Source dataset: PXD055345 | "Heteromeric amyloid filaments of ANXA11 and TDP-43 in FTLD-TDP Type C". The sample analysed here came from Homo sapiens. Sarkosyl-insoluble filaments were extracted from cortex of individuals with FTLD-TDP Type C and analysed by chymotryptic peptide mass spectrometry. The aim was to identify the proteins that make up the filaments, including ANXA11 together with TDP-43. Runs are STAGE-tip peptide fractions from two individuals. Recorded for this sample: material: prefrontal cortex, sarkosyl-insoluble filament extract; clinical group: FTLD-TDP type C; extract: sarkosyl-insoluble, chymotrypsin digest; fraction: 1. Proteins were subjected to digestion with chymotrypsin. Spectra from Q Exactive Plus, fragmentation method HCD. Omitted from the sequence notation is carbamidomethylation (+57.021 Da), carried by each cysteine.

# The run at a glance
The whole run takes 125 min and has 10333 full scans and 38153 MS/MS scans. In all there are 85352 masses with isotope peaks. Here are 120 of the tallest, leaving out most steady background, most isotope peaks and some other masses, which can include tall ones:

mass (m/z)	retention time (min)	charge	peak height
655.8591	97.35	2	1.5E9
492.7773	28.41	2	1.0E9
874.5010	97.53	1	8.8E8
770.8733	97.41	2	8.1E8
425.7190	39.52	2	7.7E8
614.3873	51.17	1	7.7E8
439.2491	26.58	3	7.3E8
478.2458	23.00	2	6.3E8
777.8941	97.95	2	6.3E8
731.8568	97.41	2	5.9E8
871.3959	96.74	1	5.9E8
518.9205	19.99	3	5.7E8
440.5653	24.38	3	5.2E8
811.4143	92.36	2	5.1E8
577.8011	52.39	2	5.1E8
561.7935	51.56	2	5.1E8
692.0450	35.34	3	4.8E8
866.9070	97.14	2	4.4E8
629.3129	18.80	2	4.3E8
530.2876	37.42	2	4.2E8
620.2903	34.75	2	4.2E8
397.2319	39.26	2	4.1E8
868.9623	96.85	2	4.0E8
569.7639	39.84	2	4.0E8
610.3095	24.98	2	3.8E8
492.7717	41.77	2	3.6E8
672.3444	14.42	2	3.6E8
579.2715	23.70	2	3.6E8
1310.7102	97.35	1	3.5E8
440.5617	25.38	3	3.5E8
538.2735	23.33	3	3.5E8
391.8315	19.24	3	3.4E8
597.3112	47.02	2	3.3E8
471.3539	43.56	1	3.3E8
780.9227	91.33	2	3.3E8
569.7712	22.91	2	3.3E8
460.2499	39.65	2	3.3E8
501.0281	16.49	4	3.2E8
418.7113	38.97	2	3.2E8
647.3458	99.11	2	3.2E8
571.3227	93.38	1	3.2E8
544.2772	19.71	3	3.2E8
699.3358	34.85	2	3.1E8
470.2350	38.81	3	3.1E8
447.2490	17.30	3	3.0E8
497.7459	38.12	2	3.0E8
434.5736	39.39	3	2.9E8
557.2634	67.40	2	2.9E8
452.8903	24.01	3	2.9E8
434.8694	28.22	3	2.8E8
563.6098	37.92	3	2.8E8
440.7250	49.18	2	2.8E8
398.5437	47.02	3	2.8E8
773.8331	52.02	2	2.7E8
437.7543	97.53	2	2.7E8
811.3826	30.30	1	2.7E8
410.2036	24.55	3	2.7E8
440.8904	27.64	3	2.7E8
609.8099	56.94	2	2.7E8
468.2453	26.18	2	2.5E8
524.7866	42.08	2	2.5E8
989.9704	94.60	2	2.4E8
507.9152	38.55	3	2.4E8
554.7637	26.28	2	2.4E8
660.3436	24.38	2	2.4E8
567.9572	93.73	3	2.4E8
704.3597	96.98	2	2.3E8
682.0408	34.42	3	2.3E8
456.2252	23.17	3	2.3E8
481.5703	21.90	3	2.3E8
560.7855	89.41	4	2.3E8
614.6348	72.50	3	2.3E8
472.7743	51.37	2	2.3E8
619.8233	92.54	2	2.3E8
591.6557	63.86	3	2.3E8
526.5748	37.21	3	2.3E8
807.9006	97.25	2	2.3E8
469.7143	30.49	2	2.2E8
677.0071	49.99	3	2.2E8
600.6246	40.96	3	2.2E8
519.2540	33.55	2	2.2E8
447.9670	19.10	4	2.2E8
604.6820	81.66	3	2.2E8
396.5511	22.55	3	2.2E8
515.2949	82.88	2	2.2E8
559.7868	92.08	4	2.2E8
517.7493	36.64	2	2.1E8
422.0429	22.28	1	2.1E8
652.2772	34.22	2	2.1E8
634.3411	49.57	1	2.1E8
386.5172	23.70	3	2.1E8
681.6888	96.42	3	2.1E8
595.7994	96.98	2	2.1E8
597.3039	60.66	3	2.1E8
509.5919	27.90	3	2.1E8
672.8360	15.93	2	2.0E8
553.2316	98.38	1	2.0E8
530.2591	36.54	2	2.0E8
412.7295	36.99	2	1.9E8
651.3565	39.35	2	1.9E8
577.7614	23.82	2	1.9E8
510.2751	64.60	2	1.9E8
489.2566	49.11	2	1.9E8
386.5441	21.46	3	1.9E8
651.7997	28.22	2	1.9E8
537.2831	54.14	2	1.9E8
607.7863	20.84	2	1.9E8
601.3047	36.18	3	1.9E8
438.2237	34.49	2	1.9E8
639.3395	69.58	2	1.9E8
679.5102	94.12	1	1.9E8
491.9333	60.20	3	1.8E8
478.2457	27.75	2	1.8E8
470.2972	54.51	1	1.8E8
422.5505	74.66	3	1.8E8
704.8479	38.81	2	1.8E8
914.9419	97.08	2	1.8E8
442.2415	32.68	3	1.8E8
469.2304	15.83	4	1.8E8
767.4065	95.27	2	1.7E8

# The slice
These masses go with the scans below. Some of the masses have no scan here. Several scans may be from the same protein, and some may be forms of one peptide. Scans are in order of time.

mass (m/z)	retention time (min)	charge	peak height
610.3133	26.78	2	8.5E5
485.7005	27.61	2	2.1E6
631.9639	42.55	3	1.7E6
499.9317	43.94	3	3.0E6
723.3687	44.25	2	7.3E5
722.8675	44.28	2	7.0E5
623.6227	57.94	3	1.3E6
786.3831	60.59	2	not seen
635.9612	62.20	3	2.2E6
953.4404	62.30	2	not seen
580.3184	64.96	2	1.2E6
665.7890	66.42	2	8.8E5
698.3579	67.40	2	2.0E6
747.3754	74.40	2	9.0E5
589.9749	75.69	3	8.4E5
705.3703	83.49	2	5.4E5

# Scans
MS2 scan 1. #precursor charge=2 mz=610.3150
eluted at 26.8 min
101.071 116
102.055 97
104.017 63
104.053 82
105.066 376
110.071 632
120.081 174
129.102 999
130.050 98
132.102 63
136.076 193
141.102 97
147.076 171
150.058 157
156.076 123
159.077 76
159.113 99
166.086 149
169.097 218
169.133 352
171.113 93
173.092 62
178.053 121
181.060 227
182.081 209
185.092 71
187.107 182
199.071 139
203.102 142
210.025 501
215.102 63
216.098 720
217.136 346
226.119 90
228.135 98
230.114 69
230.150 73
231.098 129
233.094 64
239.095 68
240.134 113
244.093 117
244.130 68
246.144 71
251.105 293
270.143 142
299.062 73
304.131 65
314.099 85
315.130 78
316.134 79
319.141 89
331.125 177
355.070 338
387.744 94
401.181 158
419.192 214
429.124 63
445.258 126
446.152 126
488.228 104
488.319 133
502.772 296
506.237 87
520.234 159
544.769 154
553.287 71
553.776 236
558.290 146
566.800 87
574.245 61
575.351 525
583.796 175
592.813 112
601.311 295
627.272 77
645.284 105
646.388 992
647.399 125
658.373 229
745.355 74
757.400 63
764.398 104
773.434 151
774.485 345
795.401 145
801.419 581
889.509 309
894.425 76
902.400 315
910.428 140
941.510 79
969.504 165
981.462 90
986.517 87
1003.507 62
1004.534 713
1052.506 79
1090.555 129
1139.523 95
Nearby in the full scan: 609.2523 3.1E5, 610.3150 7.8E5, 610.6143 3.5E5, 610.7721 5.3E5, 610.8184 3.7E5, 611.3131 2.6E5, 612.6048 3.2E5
Putative peptide: SQDDKASSRLL, confident
Annotated peaks: 101.071 imm Q, 132.102 y1, 199.071 b2-17, 216.098 b2, 314.099 b3-17, 331.125 b3, 387.744 y7^2, 429.124 b4-17, 445.258 y8^2, 446.152 b4, 488.228 b9^2, 488.319 y4, 502.772 y9^2, 544.769 b10^2, 558.290 y10-17^2, 566.800 y10^2, 574.245 b5, 575.351 y5, 601.311 precursor-18^2, 627.272 b6-18, 645.284 b6, 646.388 y6, 774.485 y7, 889.509 y8, 986.517 y9-18, 1004.534 y9

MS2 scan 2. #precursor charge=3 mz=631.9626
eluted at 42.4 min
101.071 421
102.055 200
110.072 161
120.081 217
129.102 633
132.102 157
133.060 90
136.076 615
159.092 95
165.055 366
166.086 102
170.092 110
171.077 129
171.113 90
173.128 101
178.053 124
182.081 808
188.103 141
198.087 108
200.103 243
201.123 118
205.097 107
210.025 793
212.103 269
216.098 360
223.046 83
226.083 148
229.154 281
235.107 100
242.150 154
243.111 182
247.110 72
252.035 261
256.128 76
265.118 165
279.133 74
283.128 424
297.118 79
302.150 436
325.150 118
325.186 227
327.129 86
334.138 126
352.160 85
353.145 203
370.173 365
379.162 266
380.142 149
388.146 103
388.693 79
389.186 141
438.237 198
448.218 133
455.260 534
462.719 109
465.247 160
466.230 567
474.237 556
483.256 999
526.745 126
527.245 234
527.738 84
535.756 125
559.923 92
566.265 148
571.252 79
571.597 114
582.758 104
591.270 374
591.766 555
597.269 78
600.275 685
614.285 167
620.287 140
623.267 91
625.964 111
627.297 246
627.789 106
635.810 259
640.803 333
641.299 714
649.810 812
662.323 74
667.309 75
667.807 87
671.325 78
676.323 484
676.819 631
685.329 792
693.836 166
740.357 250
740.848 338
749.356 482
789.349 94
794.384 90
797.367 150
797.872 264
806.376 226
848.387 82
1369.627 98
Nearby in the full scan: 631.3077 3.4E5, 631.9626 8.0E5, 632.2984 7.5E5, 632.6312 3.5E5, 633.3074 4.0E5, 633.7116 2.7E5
Putative peptide: QKRHEDFEEVAQNTY, confident
Annotated peaks: 101.071 a1, 102.055 imm E, 110.072 imm H, 120.081 b2-18^2, 136.076 imm Y, 171.113 int(VA), 182.081 y1, 188.103 int(NT-28), 198.087 int(NT-18), 200.103 int(AQ), 216.098 int(NT), 243.111 int(QN), 265.118 y2-18, 283.128 y2, 379.162 y3-18, 380.142 y3-17, 388.693 b6-18^2, 389.186 b6-17^2, 462.719 b7-17^2, 526.745 b8-18^2, 527.245 b8-17^2, 535.756 b8^2, 591.270 b9-18^2, 591.766 b9-17^2, 600.275 b9^2, 625.964 precursor-18^3, 640.803 b10-18^2, 641.299 b10-17^2, 649.810 b10^2, 676.323 b11-18^2, 676.819 b11-17^2, 685.329 b11^2, 740.357 b12-18^2, 740.848 b12-17^2, 749.356 b12^2, 794.384 b6, 797.367 b13-18^2, 797.872 b13-17^2, 806.376 b13^2, 848.387 b14-17^2

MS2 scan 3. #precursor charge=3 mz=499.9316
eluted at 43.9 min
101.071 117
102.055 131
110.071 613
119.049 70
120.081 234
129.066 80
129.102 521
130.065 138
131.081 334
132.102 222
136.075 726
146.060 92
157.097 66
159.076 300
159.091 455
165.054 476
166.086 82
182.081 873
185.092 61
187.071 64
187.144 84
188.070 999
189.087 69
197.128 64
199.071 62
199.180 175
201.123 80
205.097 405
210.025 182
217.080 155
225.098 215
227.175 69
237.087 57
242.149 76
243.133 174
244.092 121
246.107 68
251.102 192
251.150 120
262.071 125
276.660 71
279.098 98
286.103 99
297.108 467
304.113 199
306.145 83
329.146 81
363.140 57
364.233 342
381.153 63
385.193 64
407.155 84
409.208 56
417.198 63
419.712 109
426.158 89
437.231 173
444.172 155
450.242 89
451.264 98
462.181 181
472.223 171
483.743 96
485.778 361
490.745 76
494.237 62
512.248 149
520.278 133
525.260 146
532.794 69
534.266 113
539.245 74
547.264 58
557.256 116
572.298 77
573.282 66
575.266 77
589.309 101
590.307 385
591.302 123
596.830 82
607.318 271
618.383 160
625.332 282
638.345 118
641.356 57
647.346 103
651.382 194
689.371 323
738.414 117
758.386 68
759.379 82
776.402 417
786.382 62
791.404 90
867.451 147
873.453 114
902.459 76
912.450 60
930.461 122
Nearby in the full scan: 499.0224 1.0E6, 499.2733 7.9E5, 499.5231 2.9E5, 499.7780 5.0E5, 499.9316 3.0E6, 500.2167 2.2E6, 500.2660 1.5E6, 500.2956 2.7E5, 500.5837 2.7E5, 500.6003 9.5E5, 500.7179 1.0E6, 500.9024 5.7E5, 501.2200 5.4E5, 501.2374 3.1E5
Putative peptide: ILHSSSPSVRQTW, confident
Annotated peaks: 101.071 imm Q, 110.071 imm H, 159.091 imm W, 199.180 a2, 205.097 y1, 227.175 b2, 306.145 y2, 364.233 b3, 437.231 y7^2, 451.264 b4, 532.794 b10^2, 572.298 y4-18, 573.282 y4-17, 590.307 y4, 596.830 b11^2, 607.318 b6-18, 625.332 b6, 638.345 b12-18^2, 647.346 b12^2, 689.371 y5, 758.386 y6-18, 759.379 y6-17, 776.402 y6, 791.404 b8-18, 873.453 y7

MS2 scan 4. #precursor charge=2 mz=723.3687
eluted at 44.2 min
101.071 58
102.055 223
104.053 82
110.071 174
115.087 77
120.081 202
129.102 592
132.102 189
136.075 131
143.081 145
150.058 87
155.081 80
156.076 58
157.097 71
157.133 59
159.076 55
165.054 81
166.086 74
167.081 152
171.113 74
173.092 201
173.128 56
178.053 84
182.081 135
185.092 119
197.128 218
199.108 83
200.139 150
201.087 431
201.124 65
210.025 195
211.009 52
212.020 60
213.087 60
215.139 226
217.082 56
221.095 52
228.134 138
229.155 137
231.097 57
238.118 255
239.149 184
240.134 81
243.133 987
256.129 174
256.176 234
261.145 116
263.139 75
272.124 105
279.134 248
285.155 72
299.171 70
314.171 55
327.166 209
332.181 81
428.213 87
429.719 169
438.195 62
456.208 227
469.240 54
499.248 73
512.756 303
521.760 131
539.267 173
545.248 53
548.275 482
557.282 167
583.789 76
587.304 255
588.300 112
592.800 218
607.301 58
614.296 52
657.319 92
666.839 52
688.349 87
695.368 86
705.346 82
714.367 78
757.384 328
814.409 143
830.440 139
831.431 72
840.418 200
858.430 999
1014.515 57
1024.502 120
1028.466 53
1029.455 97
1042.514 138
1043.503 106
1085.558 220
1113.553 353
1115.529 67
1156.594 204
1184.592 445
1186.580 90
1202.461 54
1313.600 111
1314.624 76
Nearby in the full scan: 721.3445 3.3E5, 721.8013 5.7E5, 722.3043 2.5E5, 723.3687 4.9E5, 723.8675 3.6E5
Putative peptide: VRPTSSETPSAAEL selected as M+1, confident
Annotated peaks: 102.055 imm E, 115.087 int(AA-28), 132.102 y1, 143.081 int(AA), 157.097 int(PS-28), 159.076 int(SA), 167.081 int(PS-18), 171.113 int(PT-28), 173.092 int(AE-28), 185.092 int(PS), 199.108 int(PT), 201.087 int(AE), 213.087 int(ET-18), 217.082 int(SE), 231.097 int(ET), 238.118 int(PSA-18), 239.149 b2-17, 243.133 y2-18, 256.129 int(PSA), 256.176 b2, 261.145 y2, 272.124 int(AAE), 314.171 y3-18, 327.166 int(PSAA), 332.181 y3, 429.719 b8^2, 456.208 int(PSAAE), 469.240 b9-18^2, 512.756 b10-18^2, 521.760 b10^2, 548.275 b11-18^2, 557.282 b11^2, 583.789 b12-18^2, 587.304 y6, 592.800 b12^2, 657.319 b13^2, 688.349 y7, 757.384 b7, 830.440 a8, 840.418 b8-18, 858.430 b8, 1014.515 a10, 1024.502 b10-18, 1042.514 b10, 1085.558 a11, 1113.553 b11, 1156.594 a12, 1184.592 b12

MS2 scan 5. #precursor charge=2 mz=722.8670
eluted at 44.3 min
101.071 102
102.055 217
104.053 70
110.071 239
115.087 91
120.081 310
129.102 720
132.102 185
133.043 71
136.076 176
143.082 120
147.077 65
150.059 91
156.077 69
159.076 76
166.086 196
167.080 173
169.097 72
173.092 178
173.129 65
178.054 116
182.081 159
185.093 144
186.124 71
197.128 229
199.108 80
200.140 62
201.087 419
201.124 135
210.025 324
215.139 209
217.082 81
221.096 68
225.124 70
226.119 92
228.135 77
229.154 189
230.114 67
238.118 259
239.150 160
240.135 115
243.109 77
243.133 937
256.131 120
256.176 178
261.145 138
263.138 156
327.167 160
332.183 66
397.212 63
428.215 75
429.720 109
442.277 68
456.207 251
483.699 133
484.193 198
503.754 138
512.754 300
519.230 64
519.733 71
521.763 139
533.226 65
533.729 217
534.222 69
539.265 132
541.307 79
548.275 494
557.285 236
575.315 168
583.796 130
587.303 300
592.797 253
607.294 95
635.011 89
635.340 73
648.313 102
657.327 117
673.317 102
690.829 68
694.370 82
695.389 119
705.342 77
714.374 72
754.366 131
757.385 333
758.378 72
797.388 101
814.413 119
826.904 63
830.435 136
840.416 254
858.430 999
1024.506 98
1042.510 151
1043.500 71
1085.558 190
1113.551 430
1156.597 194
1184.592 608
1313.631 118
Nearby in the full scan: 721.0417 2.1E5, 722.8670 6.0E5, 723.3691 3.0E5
Putative peptide: VRPTSSETPSAAEL, confident
Annotated peaks: 102.055 imm E, 115.087 int(AA-28), 132.102 y1, 143.082 int(AA), 159.076 int(SA), 167.080 int(PS-18), 173.092 int(AE-28), 185.093 int(PS), 199.108 int(PT), 201.087 int(AE), 217.082 int(SE), 230.114 int(SAA), 238.118 int(PSA-18), 239.150 b2-17, 243.133 y2-18, 256.131 int(PSA), 256.176 b2, 261.145 y2, 327.167 int(PSAA), 332.183 y3, 429.720 b8^2, 456.207 int(PSAAE), 512.754 b10-18^2, 521.763 b10^2, 541.307 b5, 548.275 b11-18^2, 557.285 b11^2, 583.796 b12-18^2, 587.303 y6, 592.797 b12^2, 648.313 b13-18^2, 657.327 b13^2, 757.385 b7, 830.435 a8, 840.416 b8-18, 858.430 b8, 1024.506 b10-18, 1042.510 b10, 1085.558 a11, 1113.551 b11, 1156.597 a12, 1184.592 b12, 1313.631 b13

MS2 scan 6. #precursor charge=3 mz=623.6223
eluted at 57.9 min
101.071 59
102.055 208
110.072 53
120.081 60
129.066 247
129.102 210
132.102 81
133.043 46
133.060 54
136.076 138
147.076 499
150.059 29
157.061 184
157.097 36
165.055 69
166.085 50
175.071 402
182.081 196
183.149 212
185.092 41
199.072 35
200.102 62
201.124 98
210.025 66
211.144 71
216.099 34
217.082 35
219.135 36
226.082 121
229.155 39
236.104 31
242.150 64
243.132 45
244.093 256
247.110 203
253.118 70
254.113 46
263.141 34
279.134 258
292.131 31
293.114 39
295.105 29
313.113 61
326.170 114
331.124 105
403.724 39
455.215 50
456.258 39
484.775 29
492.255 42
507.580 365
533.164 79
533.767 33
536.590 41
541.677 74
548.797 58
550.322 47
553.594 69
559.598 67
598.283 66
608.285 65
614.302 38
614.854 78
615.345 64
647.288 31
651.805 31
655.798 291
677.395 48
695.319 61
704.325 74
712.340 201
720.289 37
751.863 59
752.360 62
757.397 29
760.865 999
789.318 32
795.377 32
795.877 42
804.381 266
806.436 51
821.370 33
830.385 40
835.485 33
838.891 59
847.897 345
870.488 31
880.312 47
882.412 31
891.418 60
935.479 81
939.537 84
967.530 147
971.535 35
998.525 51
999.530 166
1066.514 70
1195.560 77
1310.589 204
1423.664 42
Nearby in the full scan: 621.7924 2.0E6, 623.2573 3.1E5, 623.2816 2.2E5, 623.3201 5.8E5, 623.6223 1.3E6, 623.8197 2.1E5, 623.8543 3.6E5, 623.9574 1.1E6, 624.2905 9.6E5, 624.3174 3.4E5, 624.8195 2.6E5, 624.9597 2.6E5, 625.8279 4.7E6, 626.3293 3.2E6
Putative peptide: SSSSPIDEMEERKSSSL, confident
Annotated peaks: 102.055 imm E, 132.102 y1, 147.076 a2, 157.061 b2-18, 157.097 int(SP-28), 175.071 b2, 183.149 int(PI-28), 185.092 int(SP), 201.124 y2-18, 211.144 int(PI), 219.135 y2, 244.093 b3-18, 326.170 int(PID), 331.124 b4-18, 403.724 y7^2, 455.215 int(PIDE), 533.767 y9^2, 536.590 y14^3, 598.283 y10^2, 647.288 y11-17^2, 655.798 y11^2, 677.395 y6, 712.340 y12^2, 751.863 y13-18^2, 752.360 y13-17^2, 760.865 y13^2, 795.377 y14-18^2, 795.877 y14-18^2 M+1, 804.381 y14^2, 806.436 y7, 838.891 y15-18^2, 847.897 y15^2, 882.412 y16-18^2, 891.418 y16^2, 935.479 y8, 1066.514 y9, 1195.560 y10, 1310.589 y11, 1423.664 y12

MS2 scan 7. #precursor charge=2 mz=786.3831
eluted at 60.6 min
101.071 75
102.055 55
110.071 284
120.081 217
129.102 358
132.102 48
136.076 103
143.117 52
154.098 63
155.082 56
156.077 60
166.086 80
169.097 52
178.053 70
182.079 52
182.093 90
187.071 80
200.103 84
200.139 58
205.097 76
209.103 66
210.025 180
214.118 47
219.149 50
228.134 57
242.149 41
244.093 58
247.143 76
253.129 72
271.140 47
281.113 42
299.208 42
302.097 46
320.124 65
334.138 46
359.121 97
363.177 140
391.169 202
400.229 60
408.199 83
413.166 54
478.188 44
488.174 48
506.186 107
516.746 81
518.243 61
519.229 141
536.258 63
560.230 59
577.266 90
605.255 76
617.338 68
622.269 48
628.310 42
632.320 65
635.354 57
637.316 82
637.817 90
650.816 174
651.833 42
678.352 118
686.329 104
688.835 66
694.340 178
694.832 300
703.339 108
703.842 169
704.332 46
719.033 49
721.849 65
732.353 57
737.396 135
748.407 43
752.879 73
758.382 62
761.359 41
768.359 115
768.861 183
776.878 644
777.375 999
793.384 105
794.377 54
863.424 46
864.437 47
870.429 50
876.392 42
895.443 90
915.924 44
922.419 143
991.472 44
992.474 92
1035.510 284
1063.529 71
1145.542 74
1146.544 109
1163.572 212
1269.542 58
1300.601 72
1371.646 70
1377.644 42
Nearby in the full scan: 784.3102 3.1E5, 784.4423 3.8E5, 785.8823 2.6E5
Putative peptide: QAAHQLEDRIQDF selected as M+1, confident
Annotated peaks: 101.071 a1, 102.055 imm E, 110.071 imm H, 120.081 imm F, 166.086 y1, 182.093 b2-18, 200.103 b2, 209.103 int(AH), 242.149 int(QL), 244.093 int(QD), 253.129 b3-18, 271.140 b3, 281.113 y2, 391.169 b4-17, 408.199 b4, 516.746 b9-17^2, 518.243 b5-18, 519.229 b5-17, 536.258 b5, 632.320 b6-17, 637.316 b11-17^2, 637.817 b11-17^2 M+1, 650.816 y10^2, 678.352 y5, 686.329 y11^2, 694.340 b12-18^2, 694.832 b12-17^2, 703.339 b12^2, 703.842 b12^2 M+1, 721.849 y12^2, 761.359 b7-17, 776.878 precursor-18^2, 777.375 precursor-17^2, 793.384 y6, 876.392 b8-17, 922.419 y7, 1035.510 y8, 1145.542 y9-18, 1146.544 y9-17, 1163.572 y9, 1371.646 y11

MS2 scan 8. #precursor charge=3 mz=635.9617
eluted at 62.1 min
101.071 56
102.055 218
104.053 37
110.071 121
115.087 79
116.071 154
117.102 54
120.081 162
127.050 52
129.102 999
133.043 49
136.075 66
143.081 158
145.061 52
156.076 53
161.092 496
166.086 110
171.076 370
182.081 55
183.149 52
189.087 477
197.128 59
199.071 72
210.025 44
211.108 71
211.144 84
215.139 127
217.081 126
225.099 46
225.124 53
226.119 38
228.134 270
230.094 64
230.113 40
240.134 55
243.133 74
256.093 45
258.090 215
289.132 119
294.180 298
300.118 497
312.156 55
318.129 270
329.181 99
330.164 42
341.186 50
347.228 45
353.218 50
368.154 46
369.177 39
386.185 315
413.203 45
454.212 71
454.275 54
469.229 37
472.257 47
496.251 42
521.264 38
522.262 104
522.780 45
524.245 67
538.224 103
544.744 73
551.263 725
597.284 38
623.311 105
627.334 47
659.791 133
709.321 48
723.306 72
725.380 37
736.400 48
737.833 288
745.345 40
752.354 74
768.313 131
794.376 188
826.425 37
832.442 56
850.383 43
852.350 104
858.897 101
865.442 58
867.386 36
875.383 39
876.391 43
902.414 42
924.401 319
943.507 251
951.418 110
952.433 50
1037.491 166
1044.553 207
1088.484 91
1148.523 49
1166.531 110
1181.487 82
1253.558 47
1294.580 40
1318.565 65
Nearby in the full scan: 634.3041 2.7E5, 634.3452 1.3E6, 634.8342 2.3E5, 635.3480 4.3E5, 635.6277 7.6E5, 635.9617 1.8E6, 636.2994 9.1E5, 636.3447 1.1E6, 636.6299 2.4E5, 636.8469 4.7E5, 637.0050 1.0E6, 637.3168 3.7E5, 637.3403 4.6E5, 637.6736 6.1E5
Putative peptide: TSELGVTEHVEGDPCKF selected as M+1, confident
Annotated peaks: 102.055 imm E, 110.071 imm H, 120.081 imm F, 133.043 imm C(cam), 161.092 a2, 166.086 y1, 171.076 b2-18, 189.087 b2, 199.071 int(SE-18), 215.139 int(EL-28), 217.081 int(SE), 225.124 int(EL-18), 230.094 int(PC-28), 243.133 int(EL), 258.090 int(PC), 289.132 int(CK), 294.180 y2, 300.118 b3-18, 312.156 int(SEL-18), 318.129 b3, 330.164 int(SEL), 368.154 int(TEH), 386.185 int(PCK), 413.203 b4-18, 454.212 y3, 544.744 y9^2, 551.263 y4, 659.791 y11^2, 709.321 y12^2, 723.306 y6, 737.833 y13^2, 794.376 y14^2, 850.383 y15-17^2, 852.350 y7, 858.897 y15^2, 902.414 y16^2, 951.418 y8, 1088.484 y9, 1318.565 y11

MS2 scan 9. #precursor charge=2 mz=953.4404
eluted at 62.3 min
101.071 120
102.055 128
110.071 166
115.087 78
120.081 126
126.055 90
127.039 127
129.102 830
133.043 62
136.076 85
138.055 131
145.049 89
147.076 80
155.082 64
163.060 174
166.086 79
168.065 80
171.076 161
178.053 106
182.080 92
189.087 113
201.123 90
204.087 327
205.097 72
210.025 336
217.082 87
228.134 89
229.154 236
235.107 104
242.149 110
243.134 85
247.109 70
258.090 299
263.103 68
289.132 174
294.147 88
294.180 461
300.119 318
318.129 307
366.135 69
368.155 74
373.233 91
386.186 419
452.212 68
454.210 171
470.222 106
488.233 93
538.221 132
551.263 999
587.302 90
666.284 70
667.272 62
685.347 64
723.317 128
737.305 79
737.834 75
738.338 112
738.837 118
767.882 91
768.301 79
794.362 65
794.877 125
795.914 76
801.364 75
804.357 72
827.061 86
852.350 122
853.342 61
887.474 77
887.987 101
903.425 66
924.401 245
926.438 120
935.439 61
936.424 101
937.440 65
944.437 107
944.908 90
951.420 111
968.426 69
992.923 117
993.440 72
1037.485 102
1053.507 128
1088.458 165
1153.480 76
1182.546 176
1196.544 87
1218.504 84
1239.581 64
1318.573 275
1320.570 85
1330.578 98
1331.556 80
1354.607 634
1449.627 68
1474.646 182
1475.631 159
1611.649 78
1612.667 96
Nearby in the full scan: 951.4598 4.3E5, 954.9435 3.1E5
Putative peptide: TSELGVTEHVEGDPCKF selected as M+1, confident
Annotated peaks: 102.055 imm E, 110.071 imm H, 120.081 imm F, 133.043 imm C(cam), 166.086 y1, 171.076 b2-18, 189.087 b2, 294.180 y2, 300.119 b3-18, 318.129 b3, 368.155 int(TEH), 386.186 int(PCK), 454.210 y3, 470.222 b5-18, 488.233 b5, 551.263 y4, 587.302 b6, 666.284 y5, 723.317 y6, 737.834 y13^2, 738.338 y13^2 M+1, 738.837 y13^2 M+2, 852.350 y7, 951.420 y8, 1053.507 b10, 1182.546 b11, 1239.581 b12, 1318.573 y11, 1354.607 b13, 1474.646 y13

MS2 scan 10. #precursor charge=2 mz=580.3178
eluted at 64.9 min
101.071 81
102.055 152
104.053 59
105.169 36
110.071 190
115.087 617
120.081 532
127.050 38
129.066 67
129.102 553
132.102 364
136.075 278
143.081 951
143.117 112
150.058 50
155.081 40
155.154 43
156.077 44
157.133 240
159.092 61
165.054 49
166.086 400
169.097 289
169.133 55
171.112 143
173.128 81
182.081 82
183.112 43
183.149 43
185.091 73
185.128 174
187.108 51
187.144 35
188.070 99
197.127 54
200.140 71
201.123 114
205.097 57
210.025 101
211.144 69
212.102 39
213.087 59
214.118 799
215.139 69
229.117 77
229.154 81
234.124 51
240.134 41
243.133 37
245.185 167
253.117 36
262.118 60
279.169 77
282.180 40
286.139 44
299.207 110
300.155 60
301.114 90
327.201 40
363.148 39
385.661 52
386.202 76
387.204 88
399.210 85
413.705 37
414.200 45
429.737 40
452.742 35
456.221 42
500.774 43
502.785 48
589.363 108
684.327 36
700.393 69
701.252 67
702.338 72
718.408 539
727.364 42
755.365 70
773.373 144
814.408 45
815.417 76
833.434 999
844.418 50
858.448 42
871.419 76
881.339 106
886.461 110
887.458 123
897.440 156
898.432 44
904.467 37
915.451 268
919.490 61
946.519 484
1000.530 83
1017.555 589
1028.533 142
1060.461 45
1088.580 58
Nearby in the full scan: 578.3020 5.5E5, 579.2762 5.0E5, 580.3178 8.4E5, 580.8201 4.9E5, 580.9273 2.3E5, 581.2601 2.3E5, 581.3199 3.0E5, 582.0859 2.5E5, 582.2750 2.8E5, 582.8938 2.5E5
Putative peptide: AAALDERSTLL, leaning; or AAALDERSTIL, doubtful
These differ only by I and L, which have the same mass.
Annotated peaks under the best match: 102.055 imm E, 115.087 a2, 132.102 y1, 143.081 b2, 157.133 int(AL-28), 185.128 int(AL), 187.144 int(TL-28), 197.127 int(TL-18), 201.123 int(LD-28), 214.118 b3, 215.139 int(TL), 229.117 int(LD), 245.185 y2, 299.207 a4, 300.155 int(ALD), 327.201 b4, 589.363 y5, 700.393 y6-18, 718.408 y6, 727.364 b7, 814.408 b8, 815.417 y7-18, 833.434 y7, 887.458 a9, 897.440 b9-18, 898.432 b9-17, 915.451 b9, 946.519 y8, 1000.530 y9-17, 1017.555 y9, 1028.533 b10

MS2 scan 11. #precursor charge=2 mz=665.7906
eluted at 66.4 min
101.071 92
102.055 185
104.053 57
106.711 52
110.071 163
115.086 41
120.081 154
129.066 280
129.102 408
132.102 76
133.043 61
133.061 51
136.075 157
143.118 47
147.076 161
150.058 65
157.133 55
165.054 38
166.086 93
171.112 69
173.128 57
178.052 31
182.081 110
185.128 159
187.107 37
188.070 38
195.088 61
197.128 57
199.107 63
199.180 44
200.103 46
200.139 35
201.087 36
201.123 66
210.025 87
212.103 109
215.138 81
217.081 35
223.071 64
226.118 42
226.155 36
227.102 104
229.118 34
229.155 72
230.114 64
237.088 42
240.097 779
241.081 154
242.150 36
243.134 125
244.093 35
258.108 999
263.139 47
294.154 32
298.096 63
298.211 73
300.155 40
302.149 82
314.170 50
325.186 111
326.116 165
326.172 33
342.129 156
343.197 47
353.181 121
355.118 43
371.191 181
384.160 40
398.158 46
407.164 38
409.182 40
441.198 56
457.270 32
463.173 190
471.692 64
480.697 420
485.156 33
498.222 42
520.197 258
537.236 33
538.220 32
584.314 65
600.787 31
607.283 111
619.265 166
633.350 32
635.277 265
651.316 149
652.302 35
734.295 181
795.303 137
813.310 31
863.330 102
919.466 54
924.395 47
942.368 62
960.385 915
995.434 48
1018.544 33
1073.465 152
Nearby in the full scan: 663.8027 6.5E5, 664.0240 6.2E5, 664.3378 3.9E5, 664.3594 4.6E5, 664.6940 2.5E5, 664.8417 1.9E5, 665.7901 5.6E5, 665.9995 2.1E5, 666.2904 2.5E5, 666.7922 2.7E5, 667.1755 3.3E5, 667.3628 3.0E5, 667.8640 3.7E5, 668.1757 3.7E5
Putative peptide: EQLPEDVGHCF, confident
Annotated peaks: 101.071 imm Q, 102.055 a1, 110.071 imm H, 120.081 imm F, 133.043 imm C(cam), 166.086 y1, 195.088 int(GH), 199.107 int(PE-28), 227.102 int(PE), 230.114 a2, 240.097 b2-18, 241.081 b2-17, 242.150 int(QL), 258.108 b2, 294.154 int(VGH), 298.096 int(HC), 326.116 y2, 342.129 int(PED), 343.197 a3, 353.181 b3-18, 355.118 int(GHC), 371.191 b3, 409.182 int(DVGH), 441.198 int(PEDV), 463.173 y3, 471.692 y8-18^2, 480.697 y8^2, 498.222 int(PEDVG), 520.197 y4, 537.236 y9^2, 619.265 y5, 635.277 int(PEDVGH), 734.295 y6, 863.330 y7, 942.368 y8-18, 960.385 y8, 1073.465 y9

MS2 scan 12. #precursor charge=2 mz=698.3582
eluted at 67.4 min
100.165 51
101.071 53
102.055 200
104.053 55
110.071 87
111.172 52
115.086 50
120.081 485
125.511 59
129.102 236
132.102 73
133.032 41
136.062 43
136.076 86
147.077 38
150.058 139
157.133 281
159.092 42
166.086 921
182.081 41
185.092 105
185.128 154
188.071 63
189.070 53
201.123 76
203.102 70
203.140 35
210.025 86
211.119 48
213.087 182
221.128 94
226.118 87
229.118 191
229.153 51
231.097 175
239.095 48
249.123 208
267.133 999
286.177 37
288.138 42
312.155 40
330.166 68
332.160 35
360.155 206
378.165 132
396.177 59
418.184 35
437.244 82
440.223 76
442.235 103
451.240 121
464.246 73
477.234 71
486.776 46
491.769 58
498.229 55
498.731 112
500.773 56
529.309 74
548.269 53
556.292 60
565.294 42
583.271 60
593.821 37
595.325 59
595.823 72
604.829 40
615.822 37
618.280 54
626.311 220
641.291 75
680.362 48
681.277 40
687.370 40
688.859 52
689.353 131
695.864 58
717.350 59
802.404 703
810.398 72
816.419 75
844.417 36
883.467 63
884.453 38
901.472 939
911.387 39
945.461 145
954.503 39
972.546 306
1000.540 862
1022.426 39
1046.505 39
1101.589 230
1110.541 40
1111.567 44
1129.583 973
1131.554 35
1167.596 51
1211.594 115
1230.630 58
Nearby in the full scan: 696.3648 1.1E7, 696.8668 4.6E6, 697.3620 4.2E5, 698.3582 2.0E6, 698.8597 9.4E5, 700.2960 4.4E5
Putative peptide: ALTSRTGDVVETF, confident
Annotated peaks: 102.055 imm E, 120.081 imm F, 157.133 a2, 166.086 y1, 185.128 b2, 201.123 int(VE-28), 203.102 int(ET-28), 213.087 int(ET-18), 229.118 int(VE), 231.097 int(ET), 249.123 y2-18, 267.133 y2, 286.177 b3, 312.155 int(VET-18), 330.166 int(VET), 378.165 y3-18, 396.177 y3, 442.235 b9-18^2, 451.240 b9^2, 477.234 y4-18, 491.769 b10-18^2, 500.773 b10^2, 529.309 b5, 556.292 b11-18^2, 565.294 b11^2, 615.822 b12^2, 689.353 precursor-18^2, 802.404 b8, 883.467 b9-18, 884.453 b9-17, 901.472 b9, 972.546 a10, 1000.540 b10, 1101.589 a11, 1110.541 y10, 1111.567 b11-18, 1129.583 b11, 1211.594 y11, 1230.630 b12

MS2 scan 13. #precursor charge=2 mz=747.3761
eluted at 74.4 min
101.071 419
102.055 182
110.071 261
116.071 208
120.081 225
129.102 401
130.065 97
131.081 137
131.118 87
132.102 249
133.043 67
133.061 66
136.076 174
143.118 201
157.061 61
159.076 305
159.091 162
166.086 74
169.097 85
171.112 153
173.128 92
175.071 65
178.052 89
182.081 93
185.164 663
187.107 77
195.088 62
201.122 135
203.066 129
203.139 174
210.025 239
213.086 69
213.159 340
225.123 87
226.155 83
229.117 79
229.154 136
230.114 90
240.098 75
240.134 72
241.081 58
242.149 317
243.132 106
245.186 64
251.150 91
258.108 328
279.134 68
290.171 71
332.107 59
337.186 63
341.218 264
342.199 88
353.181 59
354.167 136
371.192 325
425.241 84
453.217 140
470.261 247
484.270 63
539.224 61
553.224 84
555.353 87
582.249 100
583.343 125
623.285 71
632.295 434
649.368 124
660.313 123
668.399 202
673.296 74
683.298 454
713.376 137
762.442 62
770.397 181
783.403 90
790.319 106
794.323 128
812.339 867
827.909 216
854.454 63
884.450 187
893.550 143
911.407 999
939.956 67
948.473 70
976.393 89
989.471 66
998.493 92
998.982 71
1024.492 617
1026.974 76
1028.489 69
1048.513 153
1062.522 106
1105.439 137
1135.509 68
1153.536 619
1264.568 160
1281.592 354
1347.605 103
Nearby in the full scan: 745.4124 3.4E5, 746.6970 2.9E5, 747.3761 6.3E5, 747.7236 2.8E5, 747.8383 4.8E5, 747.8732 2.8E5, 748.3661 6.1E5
Putative peptide: VLQELVETERDY, confident
Annotated peaks: 101.071 imm Q, 102.055 imm E, 136.076 imm Y, 182.081 y1, 185.164 a2, 213.159 b2, 341.218 b3, 342.199 int(ELV), 353.181 int(LQE-18), 371.192 int(LQE), 470.261 b4, 555.353 a5, 582.249 y4, 583.343 b5, 632.295 y10-18^2, 683.298 y5, 794.323 y6-18, 812.339 y6, 911.407 y7, 1024.492 y8, 1153.536 y9, 1264.568 y10-17, 1281.592 y10

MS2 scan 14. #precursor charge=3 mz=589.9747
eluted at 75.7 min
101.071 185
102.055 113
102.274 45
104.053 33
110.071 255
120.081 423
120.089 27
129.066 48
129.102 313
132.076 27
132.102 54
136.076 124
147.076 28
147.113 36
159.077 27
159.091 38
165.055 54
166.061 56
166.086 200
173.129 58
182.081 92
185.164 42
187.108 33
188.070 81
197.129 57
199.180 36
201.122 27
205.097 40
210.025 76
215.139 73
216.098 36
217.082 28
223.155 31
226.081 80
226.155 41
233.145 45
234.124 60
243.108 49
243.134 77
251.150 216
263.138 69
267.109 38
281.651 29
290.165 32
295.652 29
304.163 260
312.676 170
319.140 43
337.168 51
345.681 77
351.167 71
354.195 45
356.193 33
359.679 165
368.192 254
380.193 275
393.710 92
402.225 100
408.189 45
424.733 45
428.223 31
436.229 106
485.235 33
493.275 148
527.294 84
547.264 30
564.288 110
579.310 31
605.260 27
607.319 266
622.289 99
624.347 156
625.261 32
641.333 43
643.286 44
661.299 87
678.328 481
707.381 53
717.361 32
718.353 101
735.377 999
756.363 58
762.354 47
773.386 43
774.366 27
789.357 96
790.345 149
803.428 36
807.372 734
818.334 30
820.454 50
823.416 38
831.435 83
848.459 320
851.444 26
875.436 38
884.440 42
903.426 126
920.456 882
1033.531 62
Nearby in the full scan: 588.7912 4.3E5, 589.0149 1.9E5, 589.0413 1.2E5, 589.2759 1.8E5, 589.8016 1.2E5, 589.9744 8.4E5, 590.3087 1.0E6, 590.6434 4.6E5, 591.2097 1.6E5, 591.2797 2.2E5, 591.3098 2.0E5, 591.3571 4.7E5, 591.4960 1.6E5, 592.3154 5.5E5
Putative peptide: IHEINQILENQRNF, confident
Annotated peaks: 101.071 imm Q, 102.055 imm E, 110.071 imm H, 120.081 imm F, 166.086 y1, 215.139 int(EI-28), 223.155 a2, 243.108 int(NQ), 243.134 int(EI), 251.150 b2, 267.109 int(HE), 295.652 b5-17^2, 304.163 b5^2, 356.193 int(INQ), 359.679 b6-17^2, 368.192 b6^2, 380.193 b3, 424.733 b7^2, 436.229 y3, 485.235 int(EINQ), 493.275 b4, 547.264 y4-17, 564.288 y4, 607.319 b5, 661.299 y5-17, 678.328 y5, 707.381 a6, 717.361 b6-18, 718.353 b6-17, 735.377 b6, 789.357 y6-18, 790.345 y6-17, 807.372 y6, 831.435 b7-17, 848.459 b7, 903.426 y7-17, 920.456 y7, 1033.531 y8

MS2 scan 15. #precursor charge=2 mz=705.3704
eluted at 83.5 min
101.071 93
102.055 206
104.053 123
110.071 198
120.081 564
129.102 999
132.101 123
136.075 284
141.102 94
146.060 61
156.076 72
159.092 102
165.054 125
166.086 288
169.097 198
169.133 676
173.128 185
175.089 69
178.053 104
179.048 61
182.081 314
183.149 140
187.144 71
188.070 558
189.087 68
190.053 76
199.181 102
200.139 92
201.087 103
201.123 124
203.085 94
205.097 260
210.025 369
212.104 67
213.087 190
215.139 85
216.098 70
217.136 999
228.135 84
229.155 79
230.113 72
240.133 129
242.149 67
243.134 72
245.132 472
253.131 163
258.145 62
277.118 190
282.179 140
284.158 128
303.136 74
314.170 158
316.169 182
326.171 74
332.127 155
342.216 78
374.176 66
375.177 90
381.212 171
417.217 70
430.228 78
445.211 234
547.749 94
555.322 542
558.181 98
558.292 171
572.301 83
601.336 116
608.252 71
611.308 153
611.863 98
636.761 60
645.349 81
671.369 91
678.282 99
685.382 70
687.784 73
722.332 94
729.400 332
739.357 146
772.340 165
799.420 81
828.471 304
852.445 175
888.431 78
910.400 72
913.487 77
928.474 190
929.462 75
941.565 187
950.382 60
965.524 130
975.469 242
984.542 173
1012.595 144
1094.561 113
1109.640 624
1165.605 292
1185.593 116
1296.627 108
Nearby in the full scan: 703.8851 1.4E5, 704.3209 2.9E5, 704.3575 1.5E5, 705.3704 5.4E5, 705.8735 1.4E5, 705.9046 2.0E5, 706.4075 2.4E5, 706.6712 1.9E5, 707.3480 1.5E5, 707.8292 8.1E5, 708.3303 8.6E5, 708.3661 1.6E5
Putative peptide: IMAELIQTEKAY, leaning; or IMAELLQTEKAY, doubtful
These differ only by I and L, which have the same mass.
Annotated peaks under the best match: 101.071 imm Q, 102.055 imm E, 104.053 imm M, 136.075 imm Y, 182.081 y1, 217.136 a2, 245.132 b2, 314.170 int(AEL), 316.169 b3, 332.127 int(MAE), 381.212 y3, 417.217 a4, 430.228 int(TEKA), 445.211 b4, 558.292 b5, 611.308 y5, 671.369 b6, 722.332 y6-17, 739.357 y6, 852.445 y7, 965.524 y8, 1094.561 y9, 1165.605 y10, 1296.627 y11

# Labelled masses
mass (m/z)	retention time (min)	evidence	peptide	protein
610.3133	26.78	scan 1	SQDDKASSRLL	TRIO
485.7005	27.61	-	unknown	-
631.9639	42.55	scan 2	QKRHEDFEEVAQNTY	TRIO
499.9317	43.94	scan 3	ILHSSSPSVRQTW	TRIO
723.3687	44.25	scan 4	VRPTSSETPSAAEL selected as M+1	TRIO
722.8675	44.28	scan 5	VRPTSSETPSAAEL	TRIO
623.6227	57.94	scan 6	SSSSPIDEMEERKSSSL	TRIO
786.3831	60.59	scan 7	QAAHQLEDRIQDF selected as M+1	TRIO
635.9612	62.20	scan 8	TSELGVTEHVEGDPCKF selected as M+1	TRIO (or a close relative)
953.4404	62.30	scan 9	TSELGVTEHVEGDPCKF selected as M+1	TRIO (or a close relative)
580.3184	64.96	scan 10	AAALDERSTLL (I or L uncertain)	TRIO (or a close relative)
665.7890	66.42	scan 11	EQLPEDVGHCF	TRIO (or a close relative)
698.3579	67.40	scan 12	ALTSRTGDVVETF	TRIO
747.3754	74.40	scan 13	VLQELVETERDY	TRIO
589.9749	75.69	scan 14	IHEINQILENQRNF	TRIO
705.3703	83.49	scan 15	IMAELIQTEKAY (I or L uncertain)	TRIO (or a close relative)

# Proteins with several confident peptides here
- Scans 1, 2, 3, 4, 5, 6, 7, 8, 9, 10, 11, 12, 13, 14 and 15: 13 peptides of Triple functional domain protein (TRIO, O75962). These scans cover residues 434-444, 607-621, 647-659, 1296-1307, 1363-1373, 1539-1555, 1885-1909, 1951-1967, 1973-1984 and 2237-2276 of its 3097 residues. 4 of the peptides could also come from a close relative.